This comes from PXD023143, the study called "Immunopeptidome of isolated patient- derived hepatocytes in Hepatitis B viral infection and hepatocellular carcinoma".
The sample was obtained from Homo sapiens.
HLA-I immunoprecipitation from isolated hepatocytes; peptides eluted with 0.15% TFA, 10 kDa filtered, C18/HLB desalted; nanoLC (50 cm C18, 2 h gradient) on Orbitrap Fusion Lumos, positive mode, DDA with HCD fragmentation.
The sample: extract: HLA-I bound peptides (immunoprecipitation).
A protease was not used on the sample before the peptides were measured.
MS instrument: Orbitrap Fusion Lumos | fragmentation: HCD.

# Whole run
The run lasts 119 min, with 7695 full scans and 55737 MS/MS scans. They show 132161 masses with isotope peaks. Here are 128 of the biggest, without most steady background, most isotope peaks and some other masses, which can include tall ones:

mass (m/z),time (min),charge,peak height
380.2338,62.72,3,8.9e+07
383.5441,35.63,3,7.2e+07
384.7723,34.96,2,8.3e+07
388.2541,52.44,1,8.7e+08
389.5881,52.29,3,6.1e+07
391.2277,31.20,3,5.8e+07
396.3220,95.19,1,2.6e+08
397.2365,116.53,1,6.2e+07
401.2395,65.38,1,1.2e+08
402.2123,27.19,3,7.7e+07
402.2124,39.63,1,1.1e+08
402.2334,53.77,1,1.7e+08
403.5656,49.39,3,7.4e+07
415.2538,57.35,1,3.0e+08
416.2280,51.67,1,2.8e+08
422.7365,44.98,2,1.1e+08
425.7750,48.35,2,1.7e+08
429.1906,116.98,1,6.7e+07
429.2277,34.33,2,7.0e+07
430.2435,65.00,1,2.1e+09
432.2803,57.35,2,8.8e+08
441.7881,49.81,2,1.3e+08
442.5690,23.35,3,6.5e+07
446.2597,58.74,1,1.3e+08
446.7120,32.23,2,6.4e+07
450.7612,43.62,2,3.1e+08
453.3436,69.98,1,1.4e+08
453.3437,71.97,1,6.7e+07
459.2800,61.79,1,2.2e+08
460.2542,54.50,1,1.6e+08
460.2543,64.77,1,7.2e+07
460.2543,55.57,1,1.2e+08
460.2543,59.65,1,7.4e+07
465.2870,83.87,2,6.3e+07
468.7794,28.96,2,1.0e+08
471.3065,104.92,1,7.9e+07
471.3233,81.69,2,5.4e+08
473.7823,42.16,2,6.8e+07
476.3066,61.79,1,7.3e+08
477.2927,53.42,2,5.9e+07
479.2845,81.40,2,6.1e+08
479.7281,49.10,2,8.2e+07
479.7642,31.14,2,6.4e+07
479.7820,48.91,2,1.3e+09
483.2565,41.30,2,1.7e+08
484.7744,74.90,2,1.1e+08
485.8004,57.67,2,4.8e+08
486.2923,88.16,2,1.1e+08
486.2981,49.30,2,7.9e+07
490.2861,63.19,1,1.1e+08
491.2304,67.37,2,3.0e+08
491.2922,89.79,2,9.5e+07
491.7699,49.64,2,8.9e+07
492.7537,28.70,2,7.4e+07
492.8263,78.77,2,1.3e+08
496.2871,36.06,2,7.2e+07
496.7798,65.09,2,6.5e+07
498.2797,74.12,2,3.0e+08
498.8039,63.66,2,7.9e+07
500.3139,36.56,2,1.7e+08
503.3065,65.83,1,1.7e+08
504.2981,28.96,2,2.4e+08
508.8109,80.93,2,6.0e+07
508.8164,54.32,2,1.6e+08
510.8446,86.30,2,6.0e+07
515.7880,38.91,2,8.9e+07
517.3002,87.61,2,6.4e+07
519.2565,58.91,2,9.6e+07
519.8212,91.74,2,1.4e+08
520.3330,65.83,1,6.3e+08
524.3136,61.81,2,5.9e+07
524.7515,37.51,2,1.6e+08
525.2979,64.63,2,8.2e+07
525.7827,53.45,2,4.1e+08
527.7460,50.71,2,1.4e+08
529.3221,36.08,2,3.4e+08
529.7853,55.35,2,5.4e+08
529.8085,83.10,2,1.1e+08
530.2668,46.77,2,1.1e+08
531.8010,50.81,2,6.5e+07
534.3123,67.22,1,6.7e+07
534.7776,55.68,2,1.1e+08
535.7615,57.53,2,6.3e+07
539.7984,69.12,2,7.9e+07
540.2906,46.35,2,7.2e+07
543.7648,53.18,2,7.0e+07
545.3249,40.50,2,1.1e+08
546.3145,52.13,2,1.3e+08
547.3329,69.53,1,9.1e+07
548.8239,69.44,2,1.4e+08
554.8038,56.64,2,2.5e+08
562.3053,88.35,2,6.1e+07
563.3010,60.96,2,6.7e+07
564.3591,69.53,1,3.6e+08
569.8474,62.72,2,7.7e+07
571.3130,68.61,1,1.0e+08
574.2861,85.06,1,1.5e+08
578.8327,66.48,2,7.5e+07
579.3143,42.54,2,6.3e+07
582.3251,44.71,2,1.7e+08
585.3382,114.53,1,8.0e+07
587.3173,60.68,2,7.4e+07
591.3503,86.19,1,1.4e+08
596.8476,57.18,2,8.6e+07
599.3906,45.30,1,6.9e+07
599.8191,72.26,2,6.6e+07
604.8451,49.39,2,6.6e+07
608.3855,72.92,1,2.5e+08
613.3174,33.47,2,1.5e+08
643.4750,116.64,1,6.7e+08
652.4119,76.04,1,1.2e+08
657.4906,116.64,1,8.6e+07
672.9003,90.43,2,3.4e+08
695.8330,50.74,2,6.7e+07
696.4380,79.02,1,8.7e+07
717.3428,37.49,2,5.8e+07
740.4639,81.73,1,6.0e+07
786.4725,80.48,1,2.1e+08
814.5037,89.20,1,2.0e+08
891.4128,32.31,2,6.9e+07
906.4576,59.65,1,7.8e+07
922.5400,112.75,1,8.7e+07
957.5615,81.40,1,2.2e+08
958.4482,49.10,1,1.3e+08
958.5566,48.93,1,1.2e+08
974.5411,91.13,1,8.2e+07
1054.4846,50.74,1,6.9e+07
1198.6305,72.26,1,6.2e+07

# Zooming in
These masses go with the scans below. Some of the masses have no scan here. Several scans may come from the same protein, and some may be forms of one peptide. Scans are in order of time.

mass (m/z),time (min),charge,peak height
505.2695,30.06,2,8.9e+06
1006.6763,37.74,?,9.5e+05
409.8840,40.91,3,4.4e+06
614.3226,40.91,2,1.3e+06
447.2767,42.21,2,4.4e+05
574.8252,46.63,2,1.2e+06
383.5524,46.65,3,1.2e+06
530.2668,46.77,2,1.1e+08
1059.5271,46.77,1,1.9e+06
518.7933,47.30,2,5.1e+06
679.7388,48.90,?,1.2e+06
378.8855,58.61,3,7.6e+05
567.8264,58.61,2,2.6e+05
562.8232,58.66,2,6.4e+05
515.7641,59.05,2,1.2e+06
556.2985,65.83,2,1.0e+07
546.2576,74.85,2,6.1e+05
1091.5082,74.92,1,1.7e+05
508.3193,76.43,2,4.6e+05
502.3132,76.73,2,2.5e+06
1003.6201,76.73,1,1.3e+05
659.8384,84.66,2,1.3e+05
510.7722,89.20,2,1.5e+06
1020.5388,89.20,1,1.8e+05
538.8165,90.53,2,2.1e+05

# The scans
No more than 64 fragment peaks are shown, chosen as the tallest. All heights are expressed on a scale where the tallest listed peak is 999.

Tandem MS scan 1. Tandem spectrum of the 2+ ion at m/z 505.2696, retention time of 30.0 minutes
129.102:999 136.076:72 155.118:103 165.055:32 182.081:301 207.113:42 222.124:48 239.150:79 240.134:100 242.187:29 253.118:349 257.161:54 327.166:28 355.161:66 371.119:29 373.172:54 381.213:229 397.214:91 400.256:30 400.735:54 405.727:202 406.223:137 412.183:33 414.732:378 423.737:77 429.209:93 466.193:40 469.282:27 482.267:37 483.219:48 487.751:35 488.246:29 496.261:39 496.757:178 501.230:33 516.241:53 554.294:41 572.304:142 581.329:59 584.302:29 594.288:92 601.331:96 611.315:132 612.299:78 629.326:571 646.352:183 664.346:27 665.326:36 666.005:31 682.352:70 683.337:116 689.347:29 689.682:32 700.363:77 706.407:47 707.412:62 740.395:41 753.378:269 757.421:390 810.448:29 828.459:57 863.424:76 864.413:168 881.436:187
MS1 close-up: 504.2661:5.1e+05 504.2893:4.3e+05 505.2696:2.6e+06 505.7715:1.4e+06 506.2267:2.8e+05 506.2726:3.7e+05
Annotated peaks: 182.081 (y1 +Y) | 253.118 (y2 +A) | 381.213 (y3 +K) | 581.329 (y5 +SI) | 753.378 (y7 +GD) | 881.436 (y8 +Q) | 257.161 (b2 +KQ) | 429.209 (b4 +GD) | 516.241 (b5 +S) | 629.326 (b6 +I) | 757.421 (b7 +K) | 828.459 (b8 +A) | 414.732 (b8^2+) | 863.424 (y8-18) | 864.413 (y8-17) | 239.150 (b2-18) | 240.134 (b2-17) | 412.183 (b4-17) | 611.315 (b6-18) | 612.299 (b6-17) | 740.395 (b7-17) | 810.448 (b8-18) | 405.727 (b8-18^2+) | 406.223 (b8-17^2+) | 488.246 (a5) | 601.331 (a6) | 496.261 (precursor-18^2+) | 496.757 (precursor-17^2+) | 242.187 (int(IK)) | 373.172 (int(GDSI)) | 400.256 (int(SIKA)) | 136.076 (Imm-Y)
Call: KQGDSIKAY 0.99
Protein: Phenylalanine-4-hydroxylase (PAH, P00439)

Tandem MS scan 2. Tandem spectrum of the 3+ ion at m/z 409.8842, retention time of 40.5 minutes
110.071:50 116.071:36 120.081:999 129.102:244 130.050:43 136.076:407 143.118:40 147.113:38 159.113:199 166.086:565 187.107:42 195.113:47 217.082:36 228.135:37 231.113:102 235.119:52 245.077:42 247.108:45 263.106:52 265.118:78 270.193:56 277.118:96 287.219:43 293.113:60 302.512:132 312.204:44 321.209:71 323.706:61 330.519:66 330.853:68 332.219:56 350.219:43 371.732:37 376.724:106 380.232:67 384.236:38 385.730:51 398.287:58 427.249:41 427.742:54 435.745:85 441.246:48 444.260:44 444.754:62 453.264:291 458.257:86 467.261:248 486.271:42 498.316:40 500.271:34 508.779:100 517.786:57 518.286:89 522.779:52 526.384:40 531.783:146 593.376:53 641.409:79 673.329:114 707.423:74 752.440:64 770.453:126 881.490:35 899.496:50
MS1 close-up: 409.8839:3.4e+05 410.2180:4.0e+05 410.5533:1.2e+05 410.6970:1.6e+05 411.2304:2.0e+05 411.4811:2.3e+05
Annotated peaks: 166.086 (y1 +F) | 270.193 (b2 +RL) | 398.287 (b3 +K) | 526.384 (b4 +K) | 641.409 (b5 +D) | 321.209 (b5^2+) | 770.453 (b6 +E) | 385.730 (b6^2+) | 467.261 (b7^2+ +Y) | 531.783 (b8^2+ +E) | 277.118 (y2-18) | 312.204 (b5-18^2+) | 752.440 (b6-18) | 376.724 (b6-18^2+) | 458.257 (b7-18^2+) | 522.779 (b8-18^2+) | 217.082 (int(DE-28)) | 245.077 (int(DE)) | 265.118 (int(EY-28)) | 293.113 (int(EY)) | 120.081 (Imm-F) | 136.076 (Imm-Y)
Call: RLKKDEYEF 0.99
Protein: Phenylalanine-4-hydroxylase (PAH, P00439)

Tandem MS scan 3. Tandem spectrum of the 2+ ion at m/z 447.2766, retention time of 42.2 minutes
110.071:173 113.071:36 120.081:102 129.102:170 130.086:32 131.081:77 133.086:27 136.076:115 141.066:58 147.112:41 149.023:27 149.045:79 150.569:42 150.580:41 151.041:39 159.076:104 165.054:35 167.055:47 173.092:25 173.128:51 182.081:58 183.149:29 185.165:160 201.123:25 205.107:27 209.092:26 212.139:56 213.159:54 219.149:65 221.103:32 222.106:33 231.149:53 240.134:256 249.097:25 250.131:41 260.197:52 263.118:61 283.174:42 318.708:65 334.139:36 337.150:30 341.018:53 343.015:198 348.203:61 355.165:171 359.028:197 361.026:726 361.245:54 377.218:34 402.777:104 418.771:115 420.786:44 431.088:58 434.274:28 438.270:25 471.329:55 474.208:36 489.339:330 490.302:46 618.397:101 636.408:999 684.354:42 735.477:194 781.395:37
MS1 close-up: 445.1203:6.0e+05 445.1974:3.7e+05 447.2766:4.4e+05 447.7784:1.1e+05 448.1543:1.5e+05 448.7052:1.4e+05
Annotated peaks: 147.112 (y1 +K) | 260.197 (y2 +L) | 361.245 (y3 +T) | 489.339 (y4 +K) | 636.408 (y5 +F) | 318.708 (y5^2+) | 735.477 (y6 +V) | 159.076 (b2 +GT) | 129.102 (y1-18) | 130.086 (y1-17) | 471.329 (y4-18) | 618.397 (y5-18) | 141.066 (b2-18) | 240.134 (b3-18) | 131.081 (a2) | 438.270 (precursor-18^2+) | 173.128 (int(TV-28)) | 201.123 (int(TV)) | 377.218 (int(FKT)) | 490.302 (int(FKTL)) | 120.081 (Imm-F)
Call: GTVFKTLK 0.99
Protein: Phenylalanine-4-hydroxylase (PAH, P00439)

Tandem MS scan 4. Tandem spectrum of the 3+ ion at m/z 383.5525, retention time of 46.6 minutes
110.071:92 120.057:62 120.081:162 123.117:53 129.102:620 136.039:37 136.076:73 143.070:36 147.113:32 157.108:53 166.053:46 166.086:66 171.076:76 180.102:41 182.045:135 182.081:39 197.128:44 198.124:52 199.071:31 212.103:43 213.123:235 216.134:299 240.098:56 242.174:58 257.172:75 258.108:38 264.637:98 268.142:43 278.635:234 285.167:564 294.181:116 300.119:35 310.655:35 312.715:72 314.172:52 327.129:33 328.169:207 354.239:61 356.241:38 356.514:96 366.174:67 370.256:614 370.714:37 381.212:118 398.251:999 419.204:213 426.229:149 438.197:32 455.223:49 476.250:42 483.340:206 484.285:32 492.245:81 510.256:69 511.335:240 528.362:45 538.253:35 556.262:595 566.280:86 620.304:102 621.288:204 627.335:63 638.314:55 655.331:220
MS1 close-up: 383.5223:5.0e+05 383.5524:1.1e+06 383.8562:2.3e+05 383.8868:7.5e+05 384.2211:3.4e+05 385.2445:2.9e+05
Annotated peaks: 166.086 (y1 +F) | 294.181 (y2 +K) | 381.212 (y3 +S) | 510.256 (y4 +E) | 638.314 (y5 +Q) | 285.167 (b2 +RQ) | 398.251 (b3 +L) | 511.335 (b4 +I) | 492.245 (y4-18) | 620.304 (y5-18) | 621.288 (y5-17) | 310.655 (y5-18^2+) | 268.142 (b2-17) | 257.172 (a2) | 370.256 (a3) | 483.340 (a4) | 198.124 (int(SK-18)) | 216.134 (int(SK)) | 240.098 (int(QE-18)) | 258.108 (int(QE)) | 120.081 (Imm-F)
Call: RQLIQESKF 0.99
Protein: Protein Red (IK, Q13123)

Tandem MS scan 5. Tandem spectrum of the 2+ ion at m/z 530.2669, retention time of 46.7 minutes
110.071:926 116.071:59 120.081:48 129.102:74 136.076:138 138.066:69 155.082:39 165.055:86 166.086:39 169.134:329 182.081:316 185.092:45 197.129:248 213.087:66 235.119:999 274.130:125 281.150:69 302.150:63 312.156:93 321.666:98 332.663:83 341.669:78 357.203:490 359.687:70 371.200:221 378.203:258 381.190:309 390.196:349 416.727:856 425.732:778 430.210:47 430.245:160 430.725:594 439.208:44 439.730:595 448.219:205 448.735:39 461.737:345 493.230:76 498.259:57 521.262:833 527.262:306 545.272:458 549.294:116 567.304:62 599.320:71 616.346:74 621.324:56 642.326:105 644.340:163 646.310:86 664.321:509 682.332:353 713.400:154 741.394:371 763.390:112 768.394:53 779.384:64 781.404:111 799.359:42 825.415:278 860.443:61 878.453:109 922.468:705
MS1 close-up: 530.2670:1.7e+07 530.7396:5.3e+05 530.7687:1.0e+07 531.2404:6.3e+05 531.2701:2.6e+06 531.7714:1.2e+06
Annotated peaks: 182.081 (y1 +Y) | 281.150 (y2 +V) | 378.203 (y3 +P) | 493.230 (y4 +D) | 621.324 (y5 +K) | 768.394 (y6 +F) | 825.415 (y7 +G) | 922.468 (y8 +P) | 461.737 (y8^2+) | 235.119 (b2 +HP) | 439.208 (b4 +GF) | 567.304 (b5 +K) | 682.332 (b6 +D) | 341.669 (b6^2+) | 779.384 (b7 +P) | 390.196 (b7^2+) | 878.453 (b8 +V) | 439.730 (b8^2+) | 274.130 (b3-18) | 549.294 (b5-18) | 664.321 (b6-18) | 332.663 (b6-18^2+) | 381.190 (b7-18^2+) | 860.443 (b8-18) | 430.725 (b8-18^2+) | 521.262 (precursor-18^2+) | 155.082 (int(PG)) | 169.134 (int(PV-28)) | 185.092 (int(DP-28)) | 197.129 (int(PV)) | 213.087 (int(DP)) | 302.150 (int(PGF)) | 312.156 (int(DPV)) | 430.245 (int(PGFK)) | 448.219 (int(GFKD)) | 545.272 (int(PGFKD)) | 642.326 (int(PGFKDP)) | 110.071 (Imm-H) | 120.081 (Imm-F) | 136.076 (Imm-Y)
Call: HPGFKDPVY 0.99
Protein: Phenylalanine-4-hydroxylase (PAH, P00439)

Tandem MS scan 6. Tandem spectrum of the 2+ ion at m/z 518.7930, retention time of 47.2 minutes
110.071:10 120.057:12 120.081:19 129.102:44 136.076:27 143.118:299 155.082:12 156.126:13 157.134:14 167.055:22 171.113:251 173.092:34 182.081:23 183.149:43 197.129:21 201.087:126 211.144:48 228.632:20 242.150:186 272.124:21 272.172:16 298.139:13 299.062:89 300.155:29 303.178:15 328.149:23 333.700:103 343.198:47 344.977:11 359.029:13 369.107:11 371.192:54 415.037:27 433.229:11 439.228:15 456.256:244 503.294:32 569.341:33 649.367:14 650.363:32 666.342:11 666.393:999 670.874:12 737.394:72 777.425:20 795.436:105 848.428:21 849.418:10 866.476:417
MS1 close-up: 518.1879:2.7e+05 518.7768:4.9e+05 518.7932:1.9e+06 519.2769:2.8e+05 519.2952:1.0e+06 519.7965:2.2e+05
Annotated peaks: 272.172 (y2 +PR) | 456.256 (y4 +PS) | 569.341 (y5 +L) | 666.393 (y6 +P) | 333.700 (y6^2+) | 795.436 (y7 +E) | 866.476 (y8 +A) | 171.113 (b2 +AV) | 242.150 (b3 +A) | 371.192 (b4 +E) | 439.228 (y4-17) | 649.367 (y6-17) | 777.425 (y7-18) | 143.118 (a2) | 343.198 (a4) | 173.092 (int(AE-28)) | 183.149 (int(PL-28)) | 201.087 (int(AE)) | 211.144 (int(PL)) | 298.139 (int(AEP)) | 300.155 (int(VAE))
Call: AVAEPLPSPR 0.99
Protein: SH3 and multiple ankyrin repeat domains protein 3 (SHANK3, Q9BYB0)

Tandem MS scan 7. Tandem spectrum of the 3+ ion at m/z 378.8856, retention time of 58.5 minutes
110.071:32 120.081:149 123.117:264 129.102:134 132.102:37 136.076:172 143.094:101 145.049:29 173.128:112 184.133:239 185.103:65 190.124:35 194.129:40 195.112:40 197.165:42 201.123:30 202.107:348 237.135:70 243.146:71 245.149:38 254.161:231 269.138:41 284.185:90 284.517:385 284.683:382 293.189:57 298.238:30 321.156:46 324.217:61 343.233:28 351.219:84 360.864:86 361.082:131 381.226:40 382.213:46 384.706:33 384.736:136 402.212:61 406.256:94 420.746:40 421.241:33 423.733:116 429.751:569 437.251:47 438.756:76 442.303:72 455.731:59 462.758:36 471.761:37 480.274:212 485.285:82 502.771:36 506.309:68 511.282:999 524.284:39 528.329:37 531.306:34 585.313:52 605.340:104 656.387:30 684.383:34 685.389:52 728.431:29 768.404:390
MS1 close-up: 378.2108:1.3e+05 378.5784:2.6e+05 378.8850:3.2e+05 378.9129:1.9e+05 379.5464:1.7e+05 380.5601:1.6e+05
Annotated peaks: 437.251 (y3 +VRY) | 524.284 (y4 +S) | 768.404 (y6 +PF) | 384.706 (y6^2+) | 462.758 (y7^2+ +R) | 511.282 (y8^2+ +P) | 321.156 (y2-17) | 502.771 (y8-17^2+) | 585.313 (int(PRPFS)) | 684.383 (int(PRPFSV)) | 120.081 (Imm-F) | 136.076 (Imm-Y)
Call: IPRPFSVRY 0.99
Protein: Phenylalanine-4-hydroxylase (PAH, P00439)

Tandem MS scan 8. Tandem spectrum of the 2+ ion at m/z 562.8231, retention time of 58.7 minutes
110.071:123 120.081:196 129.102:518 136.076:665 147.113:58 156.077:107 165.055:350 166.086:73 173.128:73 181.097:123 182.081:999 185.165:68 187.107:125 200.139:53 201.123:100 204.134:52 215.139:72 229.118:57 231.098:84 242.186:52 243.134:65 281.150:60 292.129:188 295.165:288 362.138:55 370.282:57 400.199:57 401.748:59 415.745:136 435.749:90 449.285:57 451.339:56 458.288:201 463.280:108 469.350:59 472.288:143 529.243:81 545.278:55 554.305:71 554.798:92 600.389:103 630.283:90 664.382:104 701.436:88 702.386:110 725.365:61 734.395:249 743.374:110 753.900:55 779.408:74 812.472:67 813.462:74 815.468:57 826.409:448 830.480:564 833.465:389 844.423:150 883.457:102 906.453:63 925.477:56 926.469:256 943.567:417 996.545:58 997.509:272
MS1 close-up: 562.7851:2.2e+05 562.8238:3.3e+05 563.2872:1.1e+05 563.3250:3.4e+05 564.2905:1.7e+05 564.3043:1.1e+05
Annotated peaks: 182.081 (y1 +Y) | 295.165 (y2 +L) | 883.457 (y7) | 996.545 (y8 +L) | 242.186 (b2 +KL) | 370.282 (b3 +K) | 469.350 (b4 +V) | 600.389 (b5 +M) | 701.436 (b6 +T) | 830.480 (b7 +E) | 415.745 (b7^2+) | 943.567 (b8 +L) | 472.288 (b8^2+) | 451.339 (b4-18) | 812.472 (b7-18) | 813.462 (b7-17) | 463.280 (b8-18^2+) | 554.305 (precursor-17^2+) | 215.139 (int(EL-28)) | 231.098 (int(TE)) | 243.134 (int(EL)) | 362.138 (int(MTE)) | 136.076 (Imm-Y)
Call: KLKVMTELY 0.99
Protein: Melanoma inhibitory activity protein 2 (MIA2, Q96PC5) (or a close relative)

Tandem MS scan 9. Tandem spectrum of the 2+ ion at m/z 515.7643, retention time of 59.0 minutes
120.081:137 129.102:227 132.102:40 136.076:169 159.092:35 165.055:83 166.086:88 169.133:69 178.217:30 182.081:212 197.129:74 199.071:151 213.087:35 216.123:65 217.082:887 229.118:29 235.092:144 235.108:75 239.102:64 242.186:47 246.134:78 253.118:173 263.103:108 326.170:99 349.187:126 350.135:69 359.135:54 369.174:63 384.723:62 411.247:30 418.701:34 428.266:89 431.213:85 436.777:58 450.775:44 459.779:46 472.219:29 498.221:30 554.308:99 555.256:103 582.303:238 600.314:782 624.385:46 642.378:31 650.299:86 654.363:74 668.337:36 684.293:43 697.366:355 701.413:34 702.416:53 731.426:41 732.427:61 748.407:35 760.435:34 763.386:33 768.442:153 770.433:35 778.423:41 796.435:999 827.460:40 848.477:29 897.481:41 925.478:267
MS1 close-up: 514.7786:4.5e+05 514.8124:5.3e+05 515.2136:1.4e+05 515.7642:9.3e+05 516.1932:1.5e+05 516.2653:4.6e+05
Annotated peaks: 235.092 (y2 +ES) | 431.213 (y4 +PV) | 242.186 (b2 +KL) | 428.266 (b3 +W) | 600.314 (b5 +GD) | 697.366 (b6 +P) | 349.187 (b6^2+) | 796.435 (b7 +V) | 925.478 (b8 +E) | 217.082 (y2-18) | 582.303 (b5-18) | 778.423 (b7-18) | 768.442 (a7) | 897.481 (a8) | 169.133 (int(PV-28)) | 197.129 (int(PV)) | 213.087 (int(DP)) | 229.118 (int(VE)) | 326.170 (int(PVE)) | 359.135 (int(WGD)) | 369.174 (int(GDPV)) | 472.219 (int(LWGD)) | 159.092 (Imm-W)
Call: KLWGDPVES 0.99
Protein: SH3 and multiple ankyrin repeat domains protein 3 (SHANK3, Q9BYB0)

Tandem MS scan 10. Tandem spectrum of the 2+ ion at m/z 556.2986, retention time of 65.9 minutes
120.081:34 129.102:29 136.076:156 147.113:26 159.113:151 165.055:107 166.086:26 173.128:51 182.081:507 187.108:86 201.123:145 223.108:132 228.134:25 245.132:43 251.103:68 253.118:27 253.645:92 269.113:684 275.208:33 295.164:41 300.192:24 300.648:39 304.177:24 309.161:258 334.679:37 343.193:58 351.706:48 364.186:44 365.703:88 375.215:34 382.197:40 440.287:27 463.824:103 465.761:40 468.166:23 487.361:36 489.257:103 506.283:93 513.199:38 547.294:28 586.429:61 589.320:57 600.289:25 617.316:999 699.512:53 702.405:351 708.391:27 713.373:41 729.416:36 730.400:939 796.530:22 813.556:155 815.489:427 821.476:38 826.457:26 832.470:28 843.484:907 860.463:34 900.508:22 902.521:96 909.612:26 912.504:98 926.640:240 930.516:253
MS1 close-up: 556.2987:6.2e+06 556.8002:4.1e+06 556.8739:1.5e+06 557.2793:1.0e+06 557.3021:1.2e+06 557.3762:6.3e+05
Annotated peaks: 182.081 (y1 +Y) | 269.113 (y2 +S) | 382.197 (y3 +L) | 304.177 (b2 +RF) | 375.215 (b3 +A) | 489.257 (b4 +N) | 245.132 (b4^2+) | 617.316 (b5 +Q) | 309.161 (b5^2+) | 730.400 (b6 +I) | 365.703 (b6^2+) | 843.484 (b7 +L) | 930.516 (b8 +S) | 465.761 (b8^2+) | 251.103 (y2-18) | 364.186 (y3-18) | 600.289 (b5-17) | 300.648 (b5-17^2+) | 713.373 (b6-17) | 826.457 (b7-17) | 912.504 (b8-18) | 589.320 (a5) | 702.405 (a6) | 815.489 (a7) | 902.521 (a8) | 547.294 (precursor-18^2+) | 173.128 (int(LS-28)) | 201.123 (int(LS)) | 120.081 (Imm-F) | 136.076 (Imm-Y)
Call: RFANQILSY 0.99
Protein: Phenylalanine-4-hydroxylase (PAH, P00439)
Another precursor seems to contribute: SVLNLVIVKK/2 at m/z 556.87, with 147.113 (y1) | 187.108 (b2) | 275.208 (y2) | 300.192 (b3) | 487.361 (y4) | 586.429 (y5) | 699.512 (y6) | 813.556 (y7) | 926.640 (y8)

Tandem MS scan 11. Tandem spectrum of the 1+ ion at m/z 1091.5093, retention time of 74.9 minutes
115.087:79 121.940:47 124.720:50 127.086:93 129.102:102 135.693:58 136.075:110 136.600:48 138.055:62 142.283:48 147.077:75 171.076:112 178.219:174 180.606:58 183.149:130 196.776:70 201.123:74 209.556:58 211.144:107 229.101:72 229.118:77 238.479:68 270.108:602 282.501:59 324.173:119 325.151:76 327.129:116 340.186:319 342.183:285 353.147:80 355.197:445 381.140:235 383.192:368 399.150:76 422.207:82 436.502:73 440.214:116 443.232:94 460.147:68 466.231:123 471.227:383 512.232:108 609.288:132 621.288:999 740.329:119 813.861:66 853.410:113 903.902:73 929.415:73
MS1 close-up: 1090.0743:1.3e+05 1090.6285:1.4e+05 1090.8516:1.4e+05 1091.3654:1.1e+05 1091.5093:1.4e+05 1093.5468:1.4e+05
Annotated peaks: 621.288 (y6) | 229.101 (b2 +MP) | 342.183 (b3 +I) | 471.227 (b4 +E) | 740.329 (b7 +PGD) | 853.410 (b8 +I) | 443.232 (a4) | 270.108 (int(PGD)) | 340.186 (int(PIE)) | 383.192 (int(PGDI)) | 399.150 (int(EPGD)) | 440.214 (int(PGDIG)) | 609.288 (int(PIEPGD)) | 136.075 (Imm-Y)
Call: MPIEPGDIGY 0.99
Protein: Bombesin receptor-activated protein C6orf89 (C6orf89, Q6UWU4)

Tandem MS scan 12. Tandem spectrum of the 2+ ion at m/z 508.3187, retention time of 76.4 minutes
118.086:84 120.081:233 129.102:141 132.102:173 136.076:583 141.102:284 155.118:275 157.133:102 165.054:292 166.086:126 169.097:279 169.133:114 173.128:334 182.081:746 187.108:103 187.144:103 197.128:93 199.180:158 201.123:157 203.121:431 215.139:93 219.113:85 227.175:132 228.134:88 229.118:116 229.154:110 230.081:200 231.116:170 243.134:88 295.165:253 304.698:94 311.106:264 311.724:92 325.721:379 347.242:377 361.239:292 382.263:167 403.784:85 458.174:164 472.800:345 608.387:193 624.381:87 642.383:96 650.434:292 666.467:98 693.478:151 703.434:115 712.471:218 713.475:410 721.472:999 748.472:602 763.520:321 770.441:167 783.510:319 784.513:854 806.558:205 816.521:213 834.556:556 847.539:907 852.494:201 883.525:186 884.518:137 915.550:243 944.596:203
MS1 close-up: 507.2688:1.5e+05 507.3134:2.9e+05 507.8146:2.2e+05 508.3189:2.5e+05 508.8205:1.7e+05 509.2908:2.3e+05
Annotated peaks: 182.081 (y1 +Y) | 295.165 (y2 +I) | 748.472 (y6) | 847.539 (y7 +V) | 944.596 (y8 +P) | 472.800 (y8^2+) | 169.097 (b2 +AP) | 608.387 (b6) | 304.698 (b6^2+) | 721.472 (b7 +L) | 361.239 (b7^2+) | 834.556 (b8 +I) | 141.102 (a2) | 693.478 (a7) | 806.558 (a8) | 650.434 (int(PVARLL)) | 136.076 (Imm-Y)
Call: APVARLLIY 0.99
Protein: Alpha-2-macroglobulin (A2M, P01023)

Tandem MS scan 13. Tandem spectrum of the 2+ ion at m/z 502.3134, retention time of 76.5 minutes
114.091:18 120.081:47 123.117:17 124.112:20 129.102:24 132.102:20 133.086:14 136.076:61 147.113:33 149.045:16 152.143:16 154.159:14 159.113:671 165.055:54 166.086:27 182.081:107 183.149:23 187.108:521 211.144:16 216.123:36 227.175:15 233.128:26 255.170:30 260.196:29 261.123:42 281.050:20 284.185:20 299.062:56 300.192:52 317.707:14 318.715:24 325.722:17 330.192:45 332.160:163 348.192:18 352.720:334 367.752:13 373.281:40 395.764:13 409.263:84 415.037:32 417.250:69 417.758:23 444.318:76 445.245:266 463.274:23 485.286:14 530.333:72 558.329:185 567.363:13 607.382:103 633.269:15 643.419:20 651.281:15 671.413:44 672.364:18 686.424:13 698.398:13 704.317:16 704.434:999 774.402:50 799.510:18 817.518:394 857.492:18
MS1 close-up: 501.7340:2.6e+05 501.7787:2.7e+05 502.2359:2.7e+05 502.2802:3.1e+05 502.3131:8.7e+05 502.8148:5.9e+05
Annotated peaks: 147.113 (y1 +K) | 260.196 (y2 +I) | 373.281 (y3 +L) | 444.318 (y4 +A) | 607.382 (y5 +Y) | 704.434 (y6 +P) | 352.720 (y6^2+) | 817.518 (y7 +L) | 409.263 (y7^2+) | 187.108 (b2 +SV) | 300.192 (b3 +L) | 129.102 (y1-18) | 159.113 (a2) | 183.149 (int(LP-28)) | 211.144 (int(LP)) | 227.175 (int(LI)) | 233.128 (int(PY-28)) | 261.123 (int(PY)) | 332.160 (int(PYA)) | 348.192 (int(YAL)) | 445.245 (int(LPYA)) | 558.329 (int(PYALI)) | 136.076 (Imm-Y)
Call: SVLPYALIK 0.99
Protein: Cystic fibrosis transmembrane conductance regulator (CFTR, P13569)

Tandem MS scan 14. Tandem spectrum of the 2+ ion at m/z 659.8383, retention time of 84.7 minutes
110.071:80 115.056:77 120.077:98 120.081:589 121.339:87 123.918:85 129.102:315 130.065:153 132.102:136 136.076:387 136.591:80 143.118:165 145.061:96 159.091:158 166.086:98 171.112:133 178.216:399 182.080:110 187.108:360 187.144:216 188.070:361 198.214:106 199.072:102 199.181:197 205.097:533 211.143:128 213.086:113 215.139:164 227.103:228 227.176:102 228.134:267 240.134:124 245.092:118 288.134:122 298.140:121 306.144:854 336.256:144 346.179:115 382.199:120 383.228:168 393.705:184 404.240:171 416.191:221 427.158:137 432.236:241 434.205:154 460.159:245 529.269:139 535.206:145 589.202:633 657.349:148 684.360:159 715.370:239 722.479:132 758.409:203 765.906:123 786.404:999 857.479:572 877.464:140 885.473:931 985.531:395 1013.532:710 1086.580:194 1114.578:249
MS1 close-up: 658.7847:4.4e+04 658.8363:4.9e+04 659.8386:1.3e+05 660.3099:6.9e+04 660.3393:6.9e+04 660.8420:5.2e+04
Annotated peaks: 205.097 (y1 +W) | 306.144 (y2 +T) | 434.205 (y3 +Q) | 432.236 (b3 +RQF) | 715.370 (b5 +PW) | 786.404 (b6 +A) | 393.705 (b6^2+) | 885.473 (b7 +V) | 1013.532 (b8 +Q) | 1114.578 (b9 +T) | 288.134 (y2-18) | 416.191 (y3-18) | 404.240 (a3) | 758.409 (a6) | 857.479 (a7) | 985.531 (a8) | 1086.580 (a9) | 143.118 (int(AV-28)) | 171.112 (int(AV)) | 228.134 (int(VQ)) | 120.081 (Imm-F) | 159.091 (Imm-W)
Call: RQFPWAVQTW 0.95
Protein: Cystic fibrosis transmembrane conductance regulator (CFTR, P13569)

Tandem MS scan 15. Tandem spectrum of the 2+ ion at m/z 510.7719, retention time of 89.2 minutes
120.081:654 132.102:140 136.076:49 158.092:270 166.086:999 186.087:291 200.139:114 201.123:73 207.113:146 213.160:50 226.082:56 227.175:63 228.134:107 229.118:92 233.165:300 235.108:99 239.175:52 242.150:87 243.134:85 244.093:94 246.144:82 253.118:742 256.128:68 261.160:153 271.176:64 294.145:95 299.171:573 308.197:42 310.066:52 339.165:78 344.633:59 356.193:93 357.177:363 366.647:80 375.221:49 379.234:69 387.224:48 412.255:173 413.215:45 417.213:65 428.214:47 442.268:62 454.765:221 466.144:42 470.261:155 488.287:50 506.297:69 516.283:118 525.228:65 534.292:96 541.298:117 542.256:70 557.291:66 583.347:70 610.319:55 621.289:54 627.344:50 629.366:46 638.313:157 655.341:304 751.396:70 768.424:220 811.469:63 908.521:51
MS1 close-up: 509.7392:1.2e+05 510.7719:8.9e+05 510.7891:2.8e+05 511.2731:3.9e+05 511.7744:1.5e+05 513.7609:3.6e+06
Annotated peaks: 166.086 (y1 +F) | 253.118 (y2 +S) | 186.087 (b2 +NA) | 299.171 (b3 +I) | 412.255 (b4 +L) | 541.298 (b5 +E) | 655.341 (b6 +N) | 768.424 (b7 +I) | 235.108 (y2-18) | 638.313 (b6-17) | 751.396 (b7-17) | 158.092 (a2) | 271.176 (a3) | 627.344 (a6) | 200.139 (int(NI-28)) | 201.123 (int(IS)) | 226.082 (int(EN-18)) | 227.175 (int(IL)) | 228.134 (int(NI)) | 243.134 (int(LE)) | 244.093 (int(EN)) | 339.165 (int(LEN-18)) | 357.177 (int(LEN)) | 470.261 (int(ILEN)) | 120.081 (Imm-F)
Call: NAILENISF 0.99
Protein: Cystic fibrosis transmembrane conductance regulator (CFTR, P13569)

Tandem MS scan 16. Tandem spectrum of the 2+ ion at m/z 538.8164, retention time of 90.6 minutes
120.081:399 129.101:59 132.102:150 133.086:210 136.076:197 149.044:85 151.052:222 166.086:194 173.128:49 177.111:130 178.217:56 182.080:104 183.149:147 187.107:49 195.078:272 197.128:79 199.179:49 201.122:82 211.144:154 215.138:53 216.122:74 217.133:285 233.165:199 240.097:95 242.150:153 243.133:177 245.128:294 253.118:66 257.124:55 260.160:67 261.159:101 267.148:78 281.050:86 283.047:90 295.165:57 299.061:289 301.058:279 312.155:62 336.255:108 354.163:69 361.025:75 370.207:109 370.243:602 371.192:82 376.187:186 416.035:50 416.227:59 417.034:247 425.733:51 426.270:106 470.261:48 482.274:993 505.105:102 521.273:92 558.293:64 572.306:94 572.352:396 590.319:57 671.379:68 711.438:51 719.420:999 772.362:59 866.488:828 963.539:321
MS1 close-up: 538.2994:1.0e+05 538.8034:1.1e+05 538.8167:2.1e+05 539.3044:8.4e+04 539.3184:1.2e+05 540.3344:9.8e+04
Annotated peaks: 132.102 (y1 +L) | 572.352 (y5) | 719.420 (y6 +F) | 866.488 (y7 +F) | 963.539 (y8 +P) | 482.274 (y8^2+) | 211.144 (b2 +IP) | 370.243 (y3-17) | 183.149 (a2) | 217.133 (int(PF-28)) | 245.128 (int(PF)) | 120.081 (Imm-F)
Call: IPFFGQVRL 0.99
Protein: Alpha-2-macroglobulin (A2M, P01023)

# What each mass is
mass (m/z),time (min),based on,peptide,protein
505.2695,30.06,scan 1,KQGDSIKAY,PAH
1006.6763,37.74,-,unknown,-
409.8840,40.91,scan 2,RLKKDEYEF,PAH
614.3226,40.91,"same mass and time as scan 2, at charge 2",RLKKDEYEF,PAH
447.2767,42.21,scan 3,GTVFKTLK,PAH
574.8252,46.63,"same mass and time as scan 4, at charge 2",RQLIQESKF,IK
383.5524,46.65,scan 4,RQLIQESKF,IK
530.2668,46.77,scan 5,HPGFKDPVY,PAH
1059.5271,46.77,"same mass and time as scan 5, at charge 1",HPGFKDPVY,PAH
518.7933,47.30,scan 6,AVAEPLPSPR,SHANK3
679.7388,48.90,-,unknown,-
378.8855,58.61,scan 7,IPRPFSVRY,PAH
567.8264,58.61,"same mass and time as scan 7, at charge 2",IPRPFSVRY,PAH
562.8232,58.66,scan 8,KLKVMTELY,MIA2 (or a close relative)
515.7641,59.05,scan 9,KLWGDPVES,SHANK3
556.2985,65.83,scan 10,RFANQILSY,PAH
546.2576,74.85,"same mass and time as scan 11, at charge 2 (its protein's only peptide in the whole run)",MPIEPGDIGY,C6orf89 (rests on one peptide)
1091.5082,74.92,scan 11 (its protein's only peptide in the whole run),MPIEPGDIGY,C6orf89 (rests on one peptide)
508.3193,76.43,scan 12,APVARLLIY,A2M
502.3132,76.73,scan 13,SVLPYALIK,CFTR
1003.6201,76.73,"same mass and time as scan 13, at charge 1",SVLPYALIK,CFTR
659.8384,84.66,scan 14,RQFPWAVQTW,CFTR
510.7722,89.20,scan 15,NAILENISF,CFTR
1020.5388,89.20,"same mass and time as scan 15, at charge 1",NAILENISF,CFTR
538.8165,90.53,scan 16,IPFFGQVRL,A2M

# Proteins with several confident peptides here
- Scans 1, 2, 3, 5, 7 and 10: 6 peptides of Phenylalanine-4-hydroxylase (PAH, P00439). These scans cover residues 71-79, 130-138, 146-154, 188-195, 335-343 and 406-414 of its 452 residues.
- Scans 6 and 9: 2 peptides of SH3 and multiple ankyrin repeat domains protein 3 (SHANK3, Q9BYB0). These scans cover residues 1321-1330 and 1547-1555 of its 1806 residues.
- Scans 12 and 16: 2 peptides of Alpha-2-macroglobulin (A2M, P01023). These scans cover residues 363-371 and 535-543 of its 1474 residues.
- Scans 13, 14 and 15: 3 peptides of Cystic fibrosis transmembrane conductance regulator (CFTR, P13569). These scans cover residues 321-329, 352-361 and 1224-1232 of its 1480 residues.